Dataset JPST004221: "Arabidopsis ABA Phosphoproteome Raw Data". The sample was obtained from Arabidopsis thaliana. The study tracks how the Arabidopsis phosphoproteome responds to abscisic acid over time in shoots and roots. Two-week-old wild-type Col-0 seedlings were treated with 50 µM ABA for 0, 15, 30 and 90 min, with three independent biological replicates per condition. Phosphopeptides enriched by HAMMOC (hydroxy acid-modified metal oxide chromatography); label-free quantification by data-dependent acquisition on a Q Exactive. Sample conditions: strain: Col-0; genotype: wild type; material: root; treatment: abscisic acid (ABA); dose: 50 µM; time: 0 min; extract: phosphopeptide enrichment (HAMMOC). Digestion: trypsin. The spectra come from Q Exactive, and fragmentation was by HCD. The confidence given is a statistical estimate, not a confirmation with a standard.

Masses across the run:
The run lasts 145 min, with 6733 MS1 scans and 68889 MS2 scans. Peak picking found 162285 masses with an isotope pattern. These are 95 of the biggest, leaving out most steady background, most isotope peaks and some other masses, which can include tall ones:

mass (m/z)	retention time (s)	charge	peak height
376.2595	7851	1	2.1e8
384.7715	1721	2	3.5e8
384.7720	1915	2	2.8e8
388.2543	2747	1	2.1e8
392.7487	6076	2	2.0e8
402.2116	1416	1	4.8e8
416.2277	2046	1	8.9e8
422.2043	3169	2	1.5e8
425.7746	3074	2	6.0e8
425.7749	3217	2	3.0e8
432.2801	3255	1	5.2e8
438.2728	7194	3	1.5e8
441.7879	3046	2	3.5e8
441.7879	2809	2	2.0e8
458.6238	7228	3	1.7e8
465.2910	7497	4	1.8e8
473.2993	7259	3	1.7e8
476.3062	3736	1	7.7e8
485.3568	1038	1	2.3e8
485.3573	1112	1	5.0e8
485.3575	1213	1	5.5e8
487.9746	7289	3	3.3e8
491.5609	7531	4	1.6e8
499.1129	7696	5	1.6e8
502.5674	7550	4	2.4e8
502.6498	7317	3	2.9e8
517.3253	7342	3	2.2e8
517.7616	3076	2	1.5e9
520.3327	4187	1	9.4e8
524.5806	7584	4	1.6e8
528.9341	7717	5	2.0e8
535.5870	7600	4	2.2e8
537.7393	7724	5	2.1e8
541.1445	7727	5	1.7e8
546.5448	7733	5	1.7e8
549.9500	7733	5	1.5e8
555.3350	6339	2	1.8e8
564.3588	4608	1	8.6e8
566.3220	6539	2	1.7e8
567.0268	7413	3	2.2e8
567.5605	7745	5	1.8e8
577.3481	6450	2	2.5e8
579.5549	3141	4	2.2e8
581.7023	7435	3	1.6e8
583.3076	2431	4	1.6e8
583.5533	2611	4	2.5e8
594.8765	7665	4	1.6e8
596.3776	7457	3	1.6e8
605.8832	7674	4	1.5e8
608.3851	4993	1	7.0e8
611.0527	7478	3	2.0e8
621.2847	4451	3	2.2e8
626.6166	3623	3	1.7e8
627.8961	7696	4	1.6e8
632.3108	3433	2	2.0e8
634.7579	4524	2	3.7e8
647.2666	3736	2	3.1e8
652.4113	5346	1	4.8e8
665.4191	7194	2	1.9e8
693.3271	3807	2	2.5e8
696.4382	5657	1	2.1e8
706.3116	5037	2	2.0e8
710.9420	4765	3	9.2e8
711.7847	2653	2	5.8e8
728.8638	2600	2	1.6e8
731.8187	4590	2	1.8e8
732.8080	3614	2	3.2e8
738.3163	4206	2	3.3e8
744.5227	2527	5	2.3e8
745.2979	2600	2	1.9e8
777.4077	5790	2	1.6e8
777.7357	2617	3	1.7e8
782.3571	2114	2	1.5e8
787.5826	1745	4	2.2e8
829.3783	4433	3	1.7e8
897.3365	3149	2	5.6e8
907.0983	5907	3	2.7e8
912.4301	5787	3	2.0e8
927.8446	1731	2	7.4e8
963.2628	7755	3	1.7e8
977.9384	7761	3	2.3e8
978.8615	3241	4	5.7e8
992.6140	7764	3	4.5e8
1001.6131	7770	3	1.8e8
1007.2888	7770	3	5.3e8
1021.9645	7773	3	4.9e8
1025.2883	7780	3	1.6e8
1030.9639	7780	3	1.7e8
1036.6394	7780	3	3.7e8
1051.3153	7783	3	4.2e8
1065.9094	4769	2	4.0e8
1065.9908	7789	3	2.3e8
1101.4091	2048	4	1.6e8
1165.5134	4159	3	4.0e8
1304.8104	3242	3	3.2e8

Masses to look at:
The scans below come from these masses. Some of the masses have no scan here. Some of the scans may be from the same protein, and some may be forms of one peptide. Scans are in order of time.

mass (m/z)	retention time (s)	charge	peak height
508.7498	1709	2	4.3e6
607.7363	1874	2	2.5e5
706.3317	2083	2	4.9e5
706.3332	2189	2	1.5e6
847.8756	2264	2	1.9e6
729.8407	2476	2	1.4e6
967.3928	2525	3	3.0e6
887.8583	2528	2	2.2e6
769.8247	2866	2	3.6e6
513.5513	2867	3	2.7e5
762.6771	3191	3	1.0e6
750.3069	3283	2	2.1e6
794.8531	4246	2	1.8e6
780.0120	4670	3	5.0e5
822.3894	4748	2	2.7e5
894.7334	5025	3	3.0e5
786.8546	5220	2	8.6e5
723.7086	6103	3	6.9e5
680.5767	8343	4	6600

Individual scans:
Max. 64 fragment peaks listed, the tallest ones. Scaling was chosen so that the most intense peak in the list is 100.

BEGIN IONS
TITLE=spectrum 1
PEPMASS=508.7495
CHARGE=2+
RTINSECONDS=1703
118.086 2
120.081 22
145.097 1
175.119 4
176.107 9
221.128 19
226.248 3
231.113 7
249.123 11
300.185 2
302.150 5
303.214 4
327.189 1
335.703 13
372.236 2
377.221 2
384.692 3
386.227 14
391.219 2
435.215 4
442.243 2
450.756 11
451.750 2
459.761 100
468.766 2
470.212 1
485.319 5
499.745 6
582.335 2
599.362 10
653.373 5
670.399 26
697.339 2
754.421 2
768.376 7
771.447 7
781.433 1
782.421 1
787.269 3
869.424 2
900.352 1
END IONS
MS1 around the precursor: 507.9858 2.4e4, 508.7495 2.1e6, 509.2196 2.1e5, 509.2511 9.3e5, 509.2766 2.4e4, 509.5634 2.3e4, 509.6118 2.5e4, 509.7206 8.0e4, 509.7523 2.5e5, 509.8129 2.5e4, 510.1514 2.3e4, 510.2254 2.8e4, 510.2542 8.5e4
Fragment ions: 175.119 (y1 +R); 303.214 (y2 +K); 470.212 (y3 +S[Phospho]); 697.339 (y5 +NL); 768.376 (y6 +A); 384.692 (y6++); 869.424 (y7 +T); 435.215 (y7++); 249.123 (b2 +FT); 372.236 (y3-H3PO4); 485.319 (y4-H3PO4); 599.362 (y5-H3PO4); 300.185 (y5-H3PO4++); 670.399 (y6-H3PO4); 335.703 (y6-H3PO4++); 771.447 (y7-H3PO4); 386.227 (y7-H3PO4++); 231.113 (b2-H2O); 302.150 (b3-H2O); 221.128 (a2); 459.761 (p-H3PO4++); 499.745 (p-H2O++); 120.081 (immonium F)
Shortlist:
* FTANLS[Phospho]KR: almost certain

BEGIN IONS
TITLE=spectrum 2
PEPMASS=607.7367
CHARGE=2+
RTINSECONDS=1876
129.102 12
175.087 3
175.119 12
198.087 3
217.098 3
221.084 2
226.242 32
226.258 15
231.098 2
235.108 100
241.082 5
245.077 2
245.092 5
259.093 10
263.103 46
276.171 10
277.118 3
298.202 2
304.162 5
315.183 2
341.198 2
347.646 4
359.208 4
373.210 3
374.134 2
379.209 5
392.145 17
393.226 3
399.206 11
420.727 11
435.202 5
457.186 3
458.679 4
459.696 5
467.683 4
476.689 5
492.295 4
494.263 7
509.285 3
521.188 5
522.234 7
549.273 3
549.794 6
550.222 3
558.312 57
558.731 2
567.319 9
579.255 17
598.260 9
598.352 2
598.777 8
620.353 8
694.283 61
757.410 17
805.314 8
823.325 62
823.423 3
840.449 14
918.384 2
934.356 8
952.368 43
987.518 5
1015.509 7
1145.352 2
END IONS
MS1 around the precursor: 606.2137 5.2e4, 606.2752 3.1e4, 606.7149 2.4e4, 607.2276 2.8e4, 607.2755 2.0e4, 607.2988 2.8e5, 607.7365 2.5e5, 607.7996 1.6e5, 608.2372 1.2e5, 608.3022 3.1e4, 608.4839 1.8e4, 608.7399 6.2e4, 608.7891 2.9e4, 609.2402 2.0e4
Fragment ions: 175.119 (y1 +R); 304.162 (y2 +E); 435.202 (y3 +M); 522.234 (y4 +S); 579.255 (y5 +G); 694.283 (y6 +N[Deamidated]); 347.646 (y6++); 823.325 (y7 +E); 952.368 (y8 +E); 476.689 (y8++); 550.222 (y9++ +F); 263.103 (b2 +DF); 392.145 (b3 +E); 521.188 (b4 +E); 805.314 (y7-H2O); 934.356 (y8-H2O); 467.683 (y8-H2O++); 245.092 (b2-H2O); 374.134 (b3-H2O); 235.108 (a2); 231.098 (int. EE-CO); 241.082 (int. EE-H2O); 245.077 (int. EN[Deamidated]); 259.093 (int. EE); 277.118 (int. FE)
Shortlist:
* DFEEN[Deamidated]GSMER: almost certain

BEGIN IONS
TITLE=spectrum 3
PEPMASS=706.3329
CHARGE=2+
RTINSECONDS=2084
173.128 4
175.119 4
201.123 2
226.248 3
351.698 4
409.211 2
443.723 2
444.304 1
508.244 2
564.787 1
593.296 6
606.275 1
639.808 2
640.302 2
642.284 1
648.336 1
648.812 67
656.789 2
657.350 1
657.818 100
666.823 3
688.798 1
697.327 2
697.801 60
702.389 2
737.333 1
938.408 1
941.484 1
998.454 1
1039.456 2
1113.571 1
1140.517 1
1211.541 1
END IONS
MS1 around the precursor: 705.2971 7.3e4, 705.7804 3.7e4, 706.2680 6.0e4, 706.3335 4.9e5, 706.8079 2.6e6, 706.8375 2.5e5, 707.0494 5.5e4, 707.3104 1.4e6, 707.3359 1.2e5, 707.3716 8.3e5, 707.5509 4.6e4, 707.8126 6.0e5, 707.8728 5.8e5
Fragment ions: 175.119 (y1 +R); 737.333 (y6); 938.408 (y8 +SN); 1039.456 (y9 +T); 1211.541 (y11 +TA); 606.275 (y11++); 201.123 (b2 +TV); 941.484 (y9-H3PO4); 1113.571 (y11-H3PO4); 173.128 (a2); 657.350 (p-H3PO4++); 697.327 (p-H2O++)
Shortlist:
* TVTATSNGPS[Phospho]LQR: highly likely
* TVTATS[Phospho]NGPSLQR: less likely
The fragments leave the site open.

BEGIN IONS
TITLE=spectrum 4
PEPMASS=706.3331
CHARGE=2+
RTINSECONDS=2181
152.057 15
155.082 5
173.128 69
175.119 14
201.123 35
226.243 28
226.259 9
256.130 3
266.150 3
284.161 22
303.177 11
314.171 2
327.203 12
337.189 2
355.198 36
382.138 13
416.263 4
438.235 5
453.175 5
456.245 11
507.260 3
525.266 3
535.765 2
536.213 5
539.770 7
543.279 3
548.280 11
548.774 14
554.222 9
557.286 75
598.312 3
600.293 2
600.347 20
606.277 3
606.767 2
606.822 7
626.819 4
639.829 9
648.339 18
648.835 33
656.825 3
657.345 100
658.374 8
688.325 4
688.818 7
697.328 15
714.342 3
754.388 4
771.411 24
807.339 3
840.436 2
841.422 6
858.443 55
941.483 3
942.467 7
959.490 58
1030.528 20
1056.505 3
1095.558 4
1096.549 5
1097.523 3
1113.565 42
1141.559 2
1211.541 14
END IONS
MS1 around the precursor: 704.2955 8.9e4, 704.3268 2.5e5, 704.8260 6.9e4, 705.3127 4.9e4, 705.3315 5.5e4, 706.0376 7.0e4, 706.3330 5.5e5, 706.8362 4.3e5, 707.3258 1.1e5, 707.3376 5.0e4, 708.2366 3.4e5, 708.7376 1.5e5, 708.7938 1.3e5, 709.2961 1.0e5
The same precursor as scan 3, but 2 min later. A modification may sit on another residue here, which would move the fragments between the two sites. Recurring here: that scan's b2, y1, y11 and y11++.
Fragment ions: 175.119 (y1 +R); 303.177 (y2 +Q); 416.263 (y3 +L); 600.347 (y5 +PS); 771.411 (y7 +NG); 858.443 (y8 +S); 959.490 (y9 +T); 1030.528 (y10 +A); 1211.541 (y11 +T[Phospho]); 606.277 (y11++); 201.123 (b2 +TV); 382.138 (b3 +T[Phospho]); 453.175 (b4 +A); 554.222 (b5 +T); 754.388 (y7-NH3); 840.436 (y8-H2O); 841.422 (y8-NH3); 941.483 (y9-H2O); 942.467 (y9-NH3); 507.260 (y10-NH3++); 1113.565 (y11-H3PO4); 557.286 (y11-H3PO4++); 606.822 (y12-H3PO4++); 284.161 (b3-H3PO4); 355.198 (b4-H3PO4); 456.245 (b5-H3PO4); 536.213 (b5-H2O); 543.279 (b6-H3PO4); 714.342 (b8-H3PO4); 173.128 (a2); 657.345 (p-H3PO4++); 697.328 (p-H2O++); 155.082 (int. GP)
Shortlist:
* TVT[Phospho]ATSNGPSLQR: almost certain

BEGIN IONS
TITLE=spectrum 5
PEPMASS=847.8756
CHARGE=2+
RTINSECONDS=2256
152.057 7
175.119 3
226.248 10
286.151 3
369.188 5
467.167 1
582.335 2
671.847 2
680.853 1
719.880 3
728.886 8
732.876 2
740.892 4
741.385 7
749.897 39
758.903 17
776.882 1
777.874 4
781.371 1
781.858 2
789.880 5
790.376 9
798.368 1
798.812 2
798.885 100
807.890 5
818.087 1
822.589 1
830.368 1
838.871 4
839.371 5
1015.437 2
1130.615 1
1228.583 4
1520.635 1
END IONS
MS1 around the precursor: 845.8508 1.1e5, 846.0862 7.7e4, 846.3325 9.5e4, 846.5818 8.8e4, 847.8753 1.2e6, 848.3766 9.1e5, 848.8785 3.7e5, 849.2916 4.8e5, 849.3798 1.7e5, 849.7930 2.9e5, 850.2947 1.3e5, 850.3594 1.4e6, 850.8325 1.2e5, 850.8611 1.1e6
Fragment ions: 175.119 (y1 +R); 1228.583 (y10); 286.151 (b2 +RE); 467.167 (b3 +T[Phospho]); 1015.437 (b8); 1520.635 (b12); 582.335 (y5-H3PO4); 1130.615 (y10-H3PO4); 369.188 (b3-H3PO4); 798.885 (p-H3PO4++); 838.871 (p-H2O++); 839.371 (p-NH3++)
Shortlist:
* RET[Phospho]GFSTRPS[Phospho]LQR: highly likely

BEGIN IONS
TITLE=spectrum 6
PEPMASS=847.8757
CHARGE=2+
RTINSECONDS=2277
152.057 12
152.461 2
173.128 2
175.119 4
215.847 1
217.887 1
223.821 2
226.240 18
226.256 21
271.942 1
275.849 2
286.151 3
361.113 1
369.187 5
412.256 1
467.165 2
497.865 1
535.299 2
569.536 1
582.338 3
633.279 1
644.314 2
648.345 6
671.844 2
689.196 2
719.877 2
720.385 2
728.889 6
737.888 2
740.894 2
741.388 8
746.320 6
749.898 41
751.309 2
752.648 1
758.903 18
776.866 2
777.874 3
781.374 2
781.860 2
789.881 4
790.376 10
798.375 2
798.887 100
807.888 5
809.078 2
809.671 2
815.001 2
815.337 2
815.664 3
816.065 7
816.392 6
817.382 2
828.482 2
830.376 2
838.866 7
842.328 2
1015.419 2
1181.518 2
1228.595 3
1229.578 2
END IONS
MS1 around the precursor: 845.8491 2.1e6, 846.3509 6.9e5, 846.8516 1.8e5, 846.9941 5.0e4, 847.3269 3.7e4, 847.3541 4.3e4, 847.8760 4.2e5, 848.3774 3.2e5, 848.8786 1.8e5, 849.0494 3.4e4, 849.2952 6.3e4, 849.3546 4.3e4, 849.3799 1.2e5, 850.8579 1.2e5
Same precursor as scan 5 and at about the same time. Shared peaks include that scan's b2, b3, y1 and y10.
Fragment ions: 175.119 (y1 +R); 1228.595 (y10); 286.151 (b2 +RE); 467.165 (b3 +T[Phospho]); 582.338 (y5-H3PO4); 369.187 (b3-H3PO4); 1181.518 (b10-H3PO4); 798.887 (p-H3PO4++); 838.866 (p-H2O++)
Shortlist:
* RET[Phospho]GFSTRPS[Phospho]LQR: more likely than not
* RET[Phospho]GFS[Phospho]TRPSLQR: less likely
The fragments leave the site open.

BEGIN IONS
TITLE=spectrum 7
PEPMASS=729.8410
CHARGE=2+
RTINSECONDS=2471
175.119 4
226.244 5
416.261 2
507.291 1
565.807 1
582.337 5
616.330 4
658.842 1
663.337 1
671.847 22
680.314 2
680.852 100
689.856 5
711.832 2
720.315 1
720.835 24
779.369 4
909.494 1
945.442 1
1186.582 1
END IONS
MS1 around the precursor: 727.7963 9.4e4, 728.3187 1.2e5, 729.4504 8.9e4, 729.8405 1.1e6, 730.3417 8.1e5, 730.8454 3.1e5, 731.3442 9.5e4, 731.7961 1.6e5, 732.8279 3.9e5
Fragment ions: 175.119 (y1 +R); 416.261 (y3 +LQ); 680.314 (y5 +PS[Phospho]); 779.369 (b7); 582.337 (y5-H3PO4); 565.807 (y10-H3PO4++); 616.330 (y11-H3PO4++); 945.442 (b9-H3PO4); 1186.582 (b11-H3PO4); 680.852 (p-H3PO4++); 720.835 (p-H2O++)
Shortlist:
* ETGFSTRPS[Phospho]LQR: highly likely

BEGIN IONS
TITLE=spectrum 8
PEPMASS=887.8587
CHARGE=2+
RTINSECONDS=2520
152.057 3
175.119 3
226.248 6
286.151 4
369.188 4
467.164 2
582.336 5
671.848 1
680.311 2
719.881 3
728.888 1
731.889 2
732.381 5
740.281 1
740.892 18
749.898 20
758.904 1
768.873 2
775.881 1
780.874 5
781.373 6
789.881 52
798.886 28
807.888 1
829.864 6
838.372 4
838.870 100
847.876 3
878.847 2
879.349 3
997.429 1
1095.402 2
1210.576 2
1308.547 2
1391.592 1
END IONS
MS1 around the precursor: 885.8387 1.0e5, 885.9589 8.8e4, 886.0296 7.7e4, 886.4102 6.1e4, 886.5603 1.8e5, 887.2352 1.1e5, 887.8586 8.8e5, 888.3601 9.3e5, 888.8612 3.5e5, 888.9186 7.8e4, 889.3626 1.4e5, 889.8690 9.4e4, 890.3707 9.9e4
Relative to scan 5, the neutral mass is about 79.97 Da heavier. Shared peaks include scan 5's b2, b3 and y1. Moved by the same mass: scan 5's b8 to 1095.402, y10 to 1308.547.
Fragment ions: 175.119 (y1 +R); 680.311 (y5); 1308.547 (y10); 286.151 (b2 +RE); 467.164 (b3 +T[Phospho]); 1095.402 (b8); 582.336 (y5-H3PO4); 1210.576 (y10-H3PO4); 1391.592 (y11-H3PO4); 369.188 (b3-H3PO4); 740.281 (b6-H3PO4); 997.429 (b8-H3PO4); 838.870 (p-H3PO4++); 878.847 (p-H2O++); 879.349 (p-NH3++)
Shortlist:
* RET[Phospho]GFS[Phospho]TRPS[Phospho]LQR: more likely than not
* RET[Phospho]GFST[Phospho]RPS[Phospho]LQR: less likely
The fragments leave the site open.

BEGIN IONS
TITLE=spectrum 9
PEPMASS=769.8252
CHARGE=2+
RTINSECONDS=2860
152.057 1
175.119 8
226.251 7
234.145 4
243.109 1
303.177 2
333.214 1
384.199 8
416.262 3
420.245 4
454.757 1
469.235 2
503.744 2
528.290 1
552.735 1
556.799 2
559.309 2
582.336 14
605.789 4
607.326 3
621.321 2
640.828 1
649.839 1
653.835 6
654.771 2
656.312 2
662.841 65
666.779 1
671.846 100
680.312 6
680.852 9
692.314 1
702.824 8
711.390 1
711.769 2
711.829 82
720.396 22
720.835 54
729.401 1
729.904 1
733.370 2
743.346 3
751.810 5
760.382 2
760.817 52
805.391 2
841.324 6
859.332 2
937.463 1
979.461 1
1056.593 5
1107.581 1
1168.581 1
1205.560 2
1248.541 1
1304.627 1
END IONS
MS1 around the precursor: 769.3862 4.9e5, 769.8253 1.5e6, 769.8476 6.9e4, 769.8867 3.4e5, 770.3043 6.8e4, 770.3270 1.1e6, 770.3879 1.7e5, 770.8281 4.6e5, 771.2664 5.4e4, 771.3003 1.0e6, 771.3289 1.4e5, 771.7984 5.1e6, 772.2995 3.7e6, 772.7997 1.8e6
Against scan 7, the neutral mass is about 79.97 Da heavier. Shared peaks include that scan's y1, y3 and y5. Moved by the same mass: that scan's b7 to 859.332.
Fragment ions: 175.119 (y1 +R); 303.177 (y2 +Q); 416.262 (y3 +L); 680.312 (y5 +PS[Phospho]); 937.463 (y7 +TR); 469.235 (y7++); 552.735 (y8++ +S[Phospho]); 654.771 (y10++ +GF); 859.332 (b7); 582.336 (y5-H3PO4); 420.245 (y7-H3PO4++); 503.744 (y8-H3PO4++); 605.789 (y10-H3PO4++); 656.312 (y11-H3PO4++); 841.324 (b7-H2O); 720.835 (p-H3PO4++); 760.817 (p-H2O++)
Shortlist:
* ETGFS[Phospho]TRPS[Phospho]LQR: almost certain

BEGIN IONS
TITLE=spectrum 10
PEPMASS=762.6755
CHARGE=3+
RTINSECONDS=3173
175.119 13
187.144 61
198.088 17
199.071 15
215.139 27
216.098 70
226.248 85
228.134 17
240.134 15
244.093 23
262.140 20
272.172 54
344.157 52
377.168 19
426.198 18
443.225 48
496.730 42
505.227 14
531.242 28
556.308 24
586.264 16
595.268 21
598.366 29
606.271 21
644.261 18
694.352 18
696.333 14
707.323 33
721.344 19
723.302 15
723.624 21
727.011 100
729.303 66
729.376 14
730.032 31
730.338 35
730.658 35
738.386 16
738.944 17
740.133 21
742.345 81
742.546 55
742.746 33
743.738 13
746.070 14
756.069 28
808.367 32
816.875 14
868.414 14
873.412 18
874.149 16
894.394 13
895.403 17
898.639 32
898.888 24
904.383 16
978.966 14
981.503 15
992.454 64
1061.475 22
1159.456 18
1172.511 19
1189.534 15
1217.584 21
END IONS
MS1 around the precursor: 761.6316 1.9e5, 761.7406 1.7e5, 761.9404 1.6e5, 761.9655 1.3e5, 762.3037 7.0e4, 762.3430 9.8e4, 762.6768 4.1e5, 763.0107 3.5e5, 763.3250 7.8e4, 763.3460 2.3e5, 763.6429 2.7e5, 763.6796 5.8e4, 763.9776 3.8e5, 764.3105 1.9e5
Fragment ions: 262.140 (y2 +DK); 377.168 (y3 +D); 505.227 (y4 +Q); 606.271 (y5 +T); 707.323 (y6 +T); 808.367 (y7 +T); 895.403 (y8 +S); 992.454 (y9 +P); 496.730 (y9++); 1159.456 (y10 +S[Phospho]); 644.261 (y11++ +Q); 216.098 (b2 +SQ); 344.157 (b3 +Q); 443.225 (b4 +V); 556.308 (b5 +I); 1061.475 (y10-H3PO4); 531.242 (y10-H3PO4++); 1189.534 (y11-H3PO4); 595.268 (y11-H3PO4++); 816.875 (y15-H3PO4++); 873.412 (y16-H3PO4++); 198.088 (b2-H2O); 199.071 (b2-NH3); 426.198 (b4-NH3); 868.414 (b8-H2O); 981.503 (b9-H2O)
Shortlist:
* SQQVINESIQS[Phospho]PSTTTQDDK: almost certain

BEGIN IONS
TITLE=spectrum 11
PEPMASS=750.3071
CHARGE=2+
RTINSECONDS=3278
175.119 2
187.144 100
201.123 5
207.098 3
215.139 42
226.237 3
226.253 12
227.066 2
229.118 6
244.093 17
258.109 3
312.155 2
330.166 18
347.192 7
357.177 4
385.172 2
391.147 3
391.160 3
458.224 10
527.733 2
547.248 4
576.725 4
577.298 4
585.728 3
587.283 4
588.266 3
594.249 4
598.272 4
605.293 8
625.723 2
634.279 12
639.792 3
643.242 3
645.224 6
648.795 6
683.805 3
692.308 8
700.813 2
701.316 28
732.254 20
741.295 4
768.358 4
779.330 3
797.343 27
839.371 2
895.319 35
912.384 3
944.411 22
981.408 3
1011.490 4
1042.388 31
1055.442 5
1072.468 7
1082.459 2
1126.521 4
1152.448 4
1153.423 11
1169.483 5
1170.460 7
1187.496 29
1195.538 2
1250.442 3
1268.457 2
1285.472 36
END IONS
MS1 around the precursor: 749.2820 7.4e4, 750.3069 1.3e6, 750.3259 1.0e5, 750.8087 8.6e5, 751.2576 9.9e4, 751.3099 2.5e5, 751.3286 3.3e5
Fragment ions: 207.098 (y2 +TS); 645.224 (y5 +RDS[Phospho]); 732.254 (y6 +S); 895.319 (y7 +Y); 1042.388 (y8 +F); 585.728 (y9++ +Q); 1285.472 (y10 +D); 643.242 (y10++); 215.139 (b2 +TL); 330.166 (b3 +D); 458.224 (b4 +Q); 605.293 (b5 +F); 768.358 (b6 +Y); 1011.490 (b8 +SR); 1126.521 (b9 +D); 391.147 (y4-H3PO4); 547.248 (y5-H3PO4); 634.279 (y6-H3PO4); 797.343 (y7-H3PO4); 944.411 (y8-H3PO4); 1072.468 (y9-H3PO4); 1153.423 (y9-NH3); 576.725 (y9-H2O++); 1187.496 (y10-H3PO4); 1268.457 (y10-NH3); 594.249 (y10-H3PO4++); 312.155 (b3-H2O); 587.283 (b5-H2O); 588.266 (b5-NH3); 1195.538 (b10-H3PO4); 598.272 (b10-H3PO4++); 648.795 (b11-H3PO4++); 187.144 (a2); 577.298 (a5); 701.316 (p-H3PO4++); 741.295 (p-H2O++); 201.123 (int. LD-CO); 229.118 (int. LD); 244.093 (int. DQ); 357.177 (int. LDQ); 391.160 (int. DQF)
Shortlist:
* TLDQFYSRDS[Phospho]TS: almost certain

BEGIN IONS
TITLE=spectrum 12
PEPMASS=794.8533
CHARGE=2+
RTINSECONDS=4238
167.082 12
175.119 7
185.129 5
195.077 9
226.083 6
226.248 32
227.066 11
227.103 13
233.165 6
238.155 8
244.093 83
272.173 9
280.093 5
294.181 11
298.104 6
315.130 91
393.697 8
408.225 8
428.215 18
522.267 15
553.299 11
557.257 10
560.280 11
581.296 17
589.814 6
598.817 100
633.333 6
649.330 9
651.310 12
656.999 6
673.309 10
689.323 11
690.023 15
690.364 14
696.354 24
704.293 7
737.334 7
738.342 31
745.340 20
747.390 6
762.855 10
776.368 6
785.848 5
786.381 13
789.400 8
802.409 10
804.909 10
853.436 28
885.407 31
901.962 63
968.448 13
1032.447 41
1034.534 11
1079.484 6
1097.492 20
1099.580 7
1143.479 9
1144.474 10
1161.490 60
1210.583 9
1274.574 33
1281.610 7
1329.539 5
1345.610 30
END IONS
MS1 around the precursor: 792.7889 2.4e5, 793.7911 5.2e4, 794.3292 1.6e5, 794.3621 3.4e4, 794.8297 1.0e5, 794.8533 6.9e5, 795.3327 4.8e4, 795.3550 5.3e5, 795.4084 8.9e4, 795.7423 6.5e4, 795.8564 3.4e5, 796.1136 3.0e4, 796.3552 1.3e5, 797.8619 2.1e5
Fragment ions: 294.181 (y2 +FK); 408.225 (y3 +N); 522.267 (y4 +N); 651.310 (y5 +E); 738.342 (y6 +S); 885.407 (y7 +F); 1032.447 (y8 +M[Oxidation]); 1161.490 (y9 +E); 1274.574 (y10 +L); 1345.610 (y11 +A); 673.309 (y11++); 737.334 (y12++ +Q); 244.093 (b2 +DQ); 315.130 (b3 +A); 428.215 (b4 +L); 557.257 (b5 +E); 704.293 (b6 +M[Oxidation]); 968.448 (y8-CH4SO); 1097.492 (y9-CH4SO); 1143.479 (y9-H2O); 1281.610 (y11-CH4SO); 226.083 (b2-H2O); 227.066 (b2-NH3); 298.104 (b3-NH3); 762.855 (p-CH4SO++); 785.848 (p-H2O++); 185.129 (int. AL); 1144.474 (y9-H2O isotope)
Shortlist:
* DQALEM[Oxidation]FSENNFK: almost certain

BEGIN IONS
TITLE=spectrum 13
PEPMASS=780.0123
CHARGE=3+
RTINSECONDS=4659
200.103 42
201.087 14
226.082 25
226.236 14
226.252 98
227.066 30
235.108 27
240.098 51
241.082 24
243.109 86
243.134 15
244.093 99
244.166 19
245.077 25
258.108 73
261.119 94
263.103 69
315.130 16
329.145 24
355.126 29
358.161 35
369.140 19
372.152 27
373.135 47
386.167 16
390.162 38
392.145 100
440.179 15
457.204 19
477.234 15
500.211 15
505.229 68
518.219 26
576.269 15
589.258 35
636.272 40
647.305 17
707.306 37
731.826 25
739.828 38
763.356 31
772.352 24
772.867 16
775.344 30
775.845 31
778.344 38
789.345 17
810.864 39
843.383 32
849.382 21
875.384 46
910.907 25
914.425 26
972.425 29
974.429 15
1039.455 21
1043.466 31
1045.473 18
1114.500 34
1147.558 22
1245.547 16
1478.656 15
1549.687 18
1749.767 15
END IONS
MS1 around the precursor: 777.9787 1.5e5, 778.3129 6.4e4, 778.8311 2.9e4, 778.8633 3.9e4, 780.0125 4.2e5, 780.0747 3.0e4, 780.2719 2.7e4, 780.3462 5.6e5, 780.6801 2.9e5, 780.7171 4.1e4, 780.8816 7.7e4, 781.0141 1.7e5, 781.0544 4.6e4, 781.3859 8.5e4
Fragment ions: 261.119 (y2 +QN); 390.162 (y3 +E); 518.219 (y4 +Q); 589.258 (y5 +A); 789.345 (y7 +AE); 263.103 (b2 +FD); 392.145 (b3 +E); 505.229 (b4 +L); 636.272 (b5 +M); 707.306 (b6 +A); 778.344 (b7 +A); 849.382 (b8 +A); 1478.656 (b13); 739.828 (b13++); 1549.687 (b14 +A); 775.344 (b14++); 810.864 (b15++ +A); 1749.767 (b16 +E); 875.384 (b16++); 910.907 (b17++ +A); 1039.455 (b19++ +QE); 243.109 (y2-H2O); 244.093 (y2-NH3); 372.152 (y3-H2O); 373.135 (y3-NH3); 500.211 (y4-H2O); 235.108 (a2); 477.234 (a4); 200.103 (int. AQ); 201.087 (int. EA); 227.066 (int. DE-H2O); 240.098 (int. QE-H2O); 243.134 (int. EL); 245.077 (int. DE); 258.108 (int. QE); 315.130 (int. ANE); 329.145 (int. EAQ); 358.161 (int. DEL); 386.167 (int. QEQ); 457.204 (int. AQEQ); 775.845 (b14++ isotope)
Shortlist:
* FDELMAAANEEKEAAEAQEQN: almost certain

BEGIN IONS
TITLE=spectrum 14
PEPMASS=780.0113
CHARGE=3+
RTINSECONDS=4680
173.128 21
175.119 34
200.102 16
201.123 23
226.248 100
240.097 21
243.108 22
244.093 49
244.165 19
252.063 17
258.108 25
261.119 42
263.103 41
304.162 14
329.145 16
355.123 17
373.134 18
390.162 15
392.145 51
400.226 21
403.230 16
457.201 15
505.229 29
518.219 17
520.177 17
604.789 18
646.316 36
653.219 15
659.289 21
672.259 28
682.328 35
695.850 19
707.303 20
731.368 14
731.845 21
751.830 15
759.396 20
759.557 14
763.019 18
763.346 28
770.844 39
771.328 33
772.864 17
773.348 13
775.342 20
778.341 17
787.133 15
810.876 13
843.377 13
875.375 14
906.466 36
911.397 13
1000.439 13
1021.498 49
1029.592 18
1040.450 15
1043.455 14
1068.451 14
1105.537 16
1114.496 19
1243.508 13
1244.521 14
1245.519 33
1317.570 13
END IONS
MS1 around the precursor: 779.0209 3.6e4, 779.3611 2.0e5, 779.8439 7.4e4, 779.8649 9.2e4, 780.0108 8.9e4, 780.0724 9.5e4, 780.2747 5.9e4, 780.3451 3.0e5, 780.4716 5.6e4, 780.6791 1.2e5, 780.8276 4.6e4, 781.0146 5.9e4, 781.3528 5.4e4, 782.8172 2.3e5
The same precursor as scan 13 and at about the same time. Shared peaks include that scan's b4, b6, b7, b14++, b16++, y2, y3 and y4.
Fragment ions: 261.119 (y2 +QN); 390.162 (y3 +E); 518.219 (y4 +Q); 263.103 (b2 +FD); 392.145 (b3 +E); 505.229 (b4 +L); 707.303 (b6 +MA); 778.341 (b7 +A); 775.342 (b14++); 875.375 (b16++ +AE); 243.108 (y2-H2O); 244.093 (y2-NH3); 373.134 (y3-NH3); 771.328 (y7-H2O); 329.145 (int. EAQ); 457.201 (int. AQEQ)
Shortlist:
* FDELMAAANEEKEAAEAQEQN: almost certain

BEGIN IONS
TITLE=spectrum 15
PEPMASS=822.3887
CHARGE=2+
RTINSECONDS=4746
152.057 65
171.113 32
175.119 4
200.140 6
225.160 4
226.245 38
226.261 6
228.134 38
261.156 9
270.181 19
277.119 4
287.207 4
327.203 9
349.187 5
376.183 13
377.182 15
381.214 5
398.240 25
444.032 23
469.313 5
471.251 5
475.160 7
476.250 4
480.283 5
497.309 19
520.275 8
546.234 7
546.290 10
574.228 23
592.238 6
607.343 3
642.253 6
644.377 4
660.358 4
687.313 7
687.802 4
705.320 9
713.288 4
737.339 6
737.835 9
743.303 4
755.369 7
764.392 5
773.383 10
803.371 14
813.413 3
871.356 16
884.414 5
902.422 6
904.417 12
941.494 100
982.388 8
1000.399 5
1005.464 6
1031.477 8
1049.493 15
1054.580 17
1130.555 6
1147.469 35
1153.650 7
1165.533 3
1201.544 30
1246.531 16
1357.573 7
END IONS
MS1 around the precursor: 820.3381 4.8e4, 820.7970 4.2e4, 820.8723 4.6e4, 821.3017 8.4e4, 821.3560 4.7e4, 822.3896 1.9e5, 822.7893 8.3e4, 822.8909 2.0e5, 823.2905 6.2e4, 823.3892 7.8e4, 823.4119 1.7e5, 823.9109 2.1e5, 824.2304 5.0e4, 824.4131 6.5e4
Fragment ions: 261.156 (y2 +NK); 376.183 (y3 +D); 546.290 (y5 +GI); 713.288 (y6 +S[Phospho]); 871.356 (y8 +GT); 1000.399 (y9 +E); 1147.469 (y10 +F); 1246.531 (y11 +V); 687.802 (y12++ +Q); 737.339 (y13++ +V); 171.113 (b2 +AV); 270.181 (b3 +V); 398.240 (b4 +Q); 497.309 (b5 +V); 644.377 (b6 +F); 471.251 (y4-H2O); 773.383 (y8-H3PO4); 902.422 (y9-H3PO4); 982.388 (y9-H2O); 1049.493 (y10-H3PO4); 1357.573 (y12-NH3); 381.214 (b4-NH3); 480.283 (b5-NH3); 813.413 (b8-NH3); 469.313 (a5); 327.203 (int. VVQ); 737.835 (y13++ isotope)
Shortlist:
* AVVQVFEGTS[Phospho]GIDNK: highly likely
* AVVQVFEGT[Phospho]SGIDNK: less likely
The fragments leave the site open.

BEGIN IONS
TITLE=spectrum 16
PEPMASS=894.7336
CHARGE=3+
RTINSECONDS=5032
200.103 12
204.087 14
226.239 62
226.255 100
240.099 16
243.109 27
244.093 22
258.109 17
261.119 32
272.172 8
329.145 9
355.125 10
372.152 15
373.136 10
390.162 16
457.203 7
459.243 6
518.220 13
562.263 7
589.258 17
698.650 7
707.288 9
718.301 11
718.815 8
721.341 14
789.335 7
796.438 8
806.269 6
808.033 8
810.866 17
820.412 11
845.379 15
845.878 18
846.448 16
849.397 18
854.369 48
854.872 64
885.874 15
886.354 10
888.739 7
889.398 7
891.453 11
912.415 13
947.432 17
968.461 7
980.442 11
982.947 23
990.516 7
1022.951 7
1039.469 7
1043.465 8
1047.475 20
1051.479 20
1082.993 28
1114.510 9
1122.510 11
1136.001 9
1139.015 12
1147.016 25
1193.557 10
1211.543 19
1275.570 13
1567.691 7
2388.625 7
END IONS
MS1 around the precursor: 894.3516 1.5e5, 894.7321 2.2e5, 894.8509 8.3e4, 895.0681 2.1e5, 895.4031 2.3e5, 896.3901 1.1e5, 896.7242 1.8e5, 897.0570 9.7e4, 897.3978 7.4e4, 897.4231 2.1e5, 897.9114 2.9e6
Compared with scan 13, the neutral mass is about 344.16 Da heavier. The peaks in common include scan 13's y2, y3, y4, y5 and y7. Shifted by that mass: that scan's b4 to 849.397 (b7 here), b5 to 980.442 (b8 here), b6 to 1051.479 (b9 here), b7 to 1122.510 (b10 here), b8 to 1193.557 (b11 here).
Fragment ions: 261.119 (y2 +QN); 390.162 (y3 +E); 518.220 (y4 +Q); 589.258 (y5 +A); 718.301 (y6 +E); 789.335 (y7 +A); 849.397 (b7); 980.442 (b8 +M); 1051.479 (b9 +A); 1122.510 (b10 +A); 1193.557 (b11 +A); 718.815 (b13++ +NE); 947.432 (b17++); 982.947 (b18++ +A); 1047.475 (b19++ +E); 1082.993 (b20++ +A); 1147.016 (b21++ +Q); 1211.543 (b22++ +E); 1275.570 (b23++ +Q); 243.109 (y2-H2O); 244.093 (y2-NH3); 372.152 (y3-H2O); 373.136 (y3-NH3); 888.739 (p-H2O+++); 329.145 (int. EAQ); 457.203 (int. AQEQ)
Shortlist:
* SEKFDELMAAANEEKEAAEAQEQN: almost certain

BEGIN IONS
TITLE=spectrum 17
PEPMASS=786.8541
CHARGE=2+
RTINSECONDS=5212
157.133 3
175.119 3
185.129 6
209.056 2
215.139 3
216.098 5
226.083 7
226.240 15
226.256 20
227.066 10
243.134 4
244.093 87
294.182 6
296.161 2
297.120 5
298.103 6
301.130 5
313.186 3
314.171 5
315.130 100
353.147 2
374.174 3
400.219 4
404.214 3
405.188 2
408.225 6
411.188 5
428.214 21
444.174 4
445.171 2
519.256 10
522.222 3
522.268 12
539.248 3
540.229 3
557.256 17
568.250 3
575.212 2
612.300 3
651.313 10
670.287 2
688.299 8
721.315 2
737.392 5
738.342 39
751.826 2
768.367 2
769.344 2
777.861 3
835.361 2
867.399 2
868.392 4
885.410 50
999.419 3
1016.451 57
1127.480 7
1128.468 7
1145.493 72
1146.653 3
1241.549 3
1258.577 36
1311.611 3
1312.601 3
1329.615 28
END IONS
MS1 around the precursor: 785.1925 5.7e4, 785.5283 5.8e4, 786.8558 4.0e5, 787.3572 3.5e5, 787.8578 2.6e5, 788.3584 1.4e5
Against scan 12, the neutral mass is about 16.00 Da lighter. Shared peaks include that scan's b4, b5, y2, y3, y4, y5, y6 and y7. Shifted by that mass: scan 12's b6 to 688.299, y8 to 1016.451, y9 to 1145.493, y10 to 1258.577, y11 to 1329.615.
Fragment ions: 294.182 (y2 +FK); 408.225 (y3 +N); 522.268 (y4 +N); 651.313 (y5 +E); 738.342 (y6 +S); 885.410 (y7 +F); 1016.451 (y8 +M); 1145.493 (y9 +E); 1258.577 (y10 +L); 1329.615 (y11 +A); 244.093 (b2 +DQ); 315.130 (b3 +A); 428.214 (b4 +L); 557.256 (b5 +E); 688.299 (b6 +M); 835.361 (b7 +F); 721.315 (y6-NH3); 867.399 (y7-H2O); 868.392 (y7-NH3); 999.419 (y8-NH3); 1127.480 (y9-H2O); 1128.468 (y9-NH3); 1241.549 (y10-NH3); 1311.611 (y11-H2O); 226.083 (b2-H2O); 227.066 (b2-NH3); 297.120 (b3-H2O); 298.103 (b3-NH3); 411.188 (b4-NH3); 539.248 (b5-H2O); 540.229 (b5-NH3); 670.287 (b6-H2O); 216.098 (a2); 400.219 (a4); 157.133 (int. AL-CO); 185.129 (int. AL); 215.139 (int. LE-CO); 243.134 (int. LE); 296.161 (int. ALE-H2O); 313.186 (int. QAL); 314.171 (int. ALE); 374.174 (int. LEM); 445.171 (int. SENN)
Shortlist:
* DQALEMFSENNFK: almost certain

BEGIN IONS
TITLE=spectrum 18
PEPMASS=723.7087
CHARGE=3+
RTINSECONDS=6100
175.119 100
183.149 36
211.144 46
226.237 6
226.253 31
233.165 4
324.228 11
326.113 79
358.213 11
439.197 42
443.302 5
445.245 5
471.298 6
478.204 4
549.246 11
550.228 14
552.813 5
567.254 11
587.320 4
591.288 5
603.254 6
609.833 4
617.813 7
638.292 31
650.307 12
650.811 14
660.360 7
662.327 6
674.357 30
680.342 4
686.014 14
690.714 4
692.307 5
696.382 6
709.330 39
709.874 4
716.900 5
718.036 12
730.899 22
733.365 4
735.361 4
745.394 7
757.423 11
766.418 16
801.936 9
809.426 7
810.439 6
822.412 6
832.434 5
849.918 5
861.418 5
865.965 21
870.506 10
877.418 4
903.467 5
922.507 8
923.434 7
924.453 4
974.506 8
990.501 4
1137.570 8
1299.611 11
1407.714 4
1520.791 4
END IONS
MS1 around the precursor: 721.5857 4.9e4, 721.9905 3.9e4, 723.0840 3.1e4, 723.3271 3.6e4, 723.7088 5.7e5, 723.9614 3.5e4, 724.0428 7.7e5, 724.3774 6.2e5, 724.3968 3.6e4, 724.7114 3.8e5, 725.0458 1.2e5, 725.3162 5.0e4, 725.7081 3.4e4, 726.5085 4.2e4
Fragment ions: 175.119 (y1 +R); 326.113 (y2 +C[Trioxidation]); 439.197 (y3 +I); 567.254 (y4 +Q); 638.292 (y5 +A); 709.330 (y6 +A); 822.412 (y7 +I); 1299.611 (y11); 650.307 (y11++); 735.361 (y13++ +GL); 849.918 (y16++ +SAA); 686.014 (y19+++ +PLF); 211.144 (b2 +IP); 324.228 (b3 +L); 471.298 (b4 +F); 757.423 (b8); 870.506 (b9 +L); 552.813 (b11++ +PH); 609.833 (b12++ +N); 674.357 (b13++ +E); 730.899 (b14++ +I); 766.418 (b15++ +A); 801.936 (b16++ +A); 865.965 (b17++ +Q); 922.507 (b18++ +I); 549.246 (y4-H2O); 550.228 (y4-NH3); 692.307 (y6-NH3); 183.149 (a2); 443.302 (a4); 718.036 (p-NH3+++); 358.213 (int. PLF); 445.245 (int. PLFS); 478.204 (int. PHNE); 587.320 (int. PLFSAA); 591.288 (int. PHNEI); 662.327 (int. PHNEIA); 650.811 (y11++ isotope)
Shortlist:
* IPLFSAAGLPHNEIAAQIC[Trioxidation]R: highly likely

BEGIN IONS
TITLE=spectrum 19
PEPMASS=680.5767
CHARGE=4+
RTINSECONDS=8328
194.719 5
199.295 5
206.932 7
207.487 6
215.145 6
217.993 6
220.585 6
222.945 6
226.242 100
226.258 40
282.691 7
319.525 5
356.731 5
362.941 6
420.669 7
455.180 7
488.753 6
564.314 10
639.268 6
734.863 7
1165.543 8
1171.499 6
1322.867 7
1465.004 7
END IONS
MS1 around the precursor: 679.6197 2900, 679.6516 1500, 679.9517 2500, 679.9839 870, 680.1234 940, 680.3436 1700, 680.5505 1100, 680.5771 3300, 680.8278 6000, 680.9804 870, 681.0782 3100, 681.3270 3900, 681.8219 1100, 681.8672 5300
Fragment ions: nothing assigned
Shortlist: no peptide assigned

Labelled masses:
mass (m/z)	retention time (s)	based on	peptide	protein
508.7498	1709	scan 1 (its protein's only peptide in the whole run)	FTANLS[Phospho]KR	ACA1 (or a close relative) (rests on one peptide)
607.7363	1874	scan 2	DFEEN[Deamidated]GSMER	VHA-B3 (or a close relative)
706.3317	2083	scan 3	TVTATSNGPS[Phospho]LQR (site uncertain)	non-specific serine/threonine protein kinase (A0A178WLG7)
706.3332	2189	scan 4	TVT[Phospho]ATSNGPSLQR	non-specific serine/threonine protein kinase (A0A178WLG7)
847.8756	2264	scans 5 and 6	RET[Phospho]GFSTRPS[Phospho]LQR	non-specific serine/threonine protein kinase (A0A178WLG7)
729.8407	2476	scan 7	ETGFSTRPS[Phospho]LQR	non-specific serine/threonine protein kinase (A0A178WLG7)
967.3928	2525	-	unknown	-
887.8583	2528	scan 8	RET[Phospho]GFS[Phospho]TRPS[Phospho]LQR (site uncertain)	non-specific serine/threonine protein kinase (A0A178WLG7)
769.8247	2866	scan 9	ETGFS[Phospho]TRPS[Phospho]LQR	non-specific serine/threonine protein kinase (A0A178WLG7)
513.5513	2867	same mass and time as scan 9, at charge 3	ETGFS[Phospho]TRPS[Phospho]LQR	non-specific serine/threonine protein kinase (A0A178WLG7)
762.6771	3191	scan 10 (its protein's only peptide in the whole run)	SQQVINESIQS[Phospho]PSTTTQDDK	ATG18F (rests on one peptide)
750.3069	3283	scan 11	TLDQFYSRDS[Phospho]TS	VHA-B3 (or a close relative)
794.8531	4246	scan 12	DQALEM[Oxidation]FSENNFK	THRRS
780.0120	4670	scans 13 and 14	FDELMAAANEEKEAAEAQEQN	IRP5
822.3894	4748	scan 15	AVVQVFEGTS[Phospho]GIDNK (site uncertain)	VHA-B3 (or a close relative)
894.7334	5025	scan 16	SEKFDELMAAANEEKEAAEAQEQN	IRP5
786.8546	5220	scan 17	DQALEMFSENNFK	THRRS
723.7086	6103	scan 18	IPLFSAAGLPHNEIAAQIC[Trioxidation]R	VHA-B3 (or a close relative)
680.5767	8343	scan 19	unknown	-

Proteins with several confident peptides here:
- Scans 2, 11, 15 and 18: 4 peptides of V-type proton ATPase subunit B3 (VHA-B3, Q8W4E2). These scans cover residues 66-80, 161-180, 224-233 and 476-487 of its 487 residues. Each could also come from a close relative.
- Scans 3, 4, 5, 7, 8 and 9: 3 peptides of non-specific serine/threonine protein kinase (At1g51790, A0A178WLG7). These scans cover residues 555-567 and 580-592 of its 934 residues. Scan 6 may belong here too.
- Scans 13, 14 and 16: 2 peptides of Alba DNA/RNA-binding protein (IRP5, Q9LP53). These scans cover residues 107-130 of its 130 residues.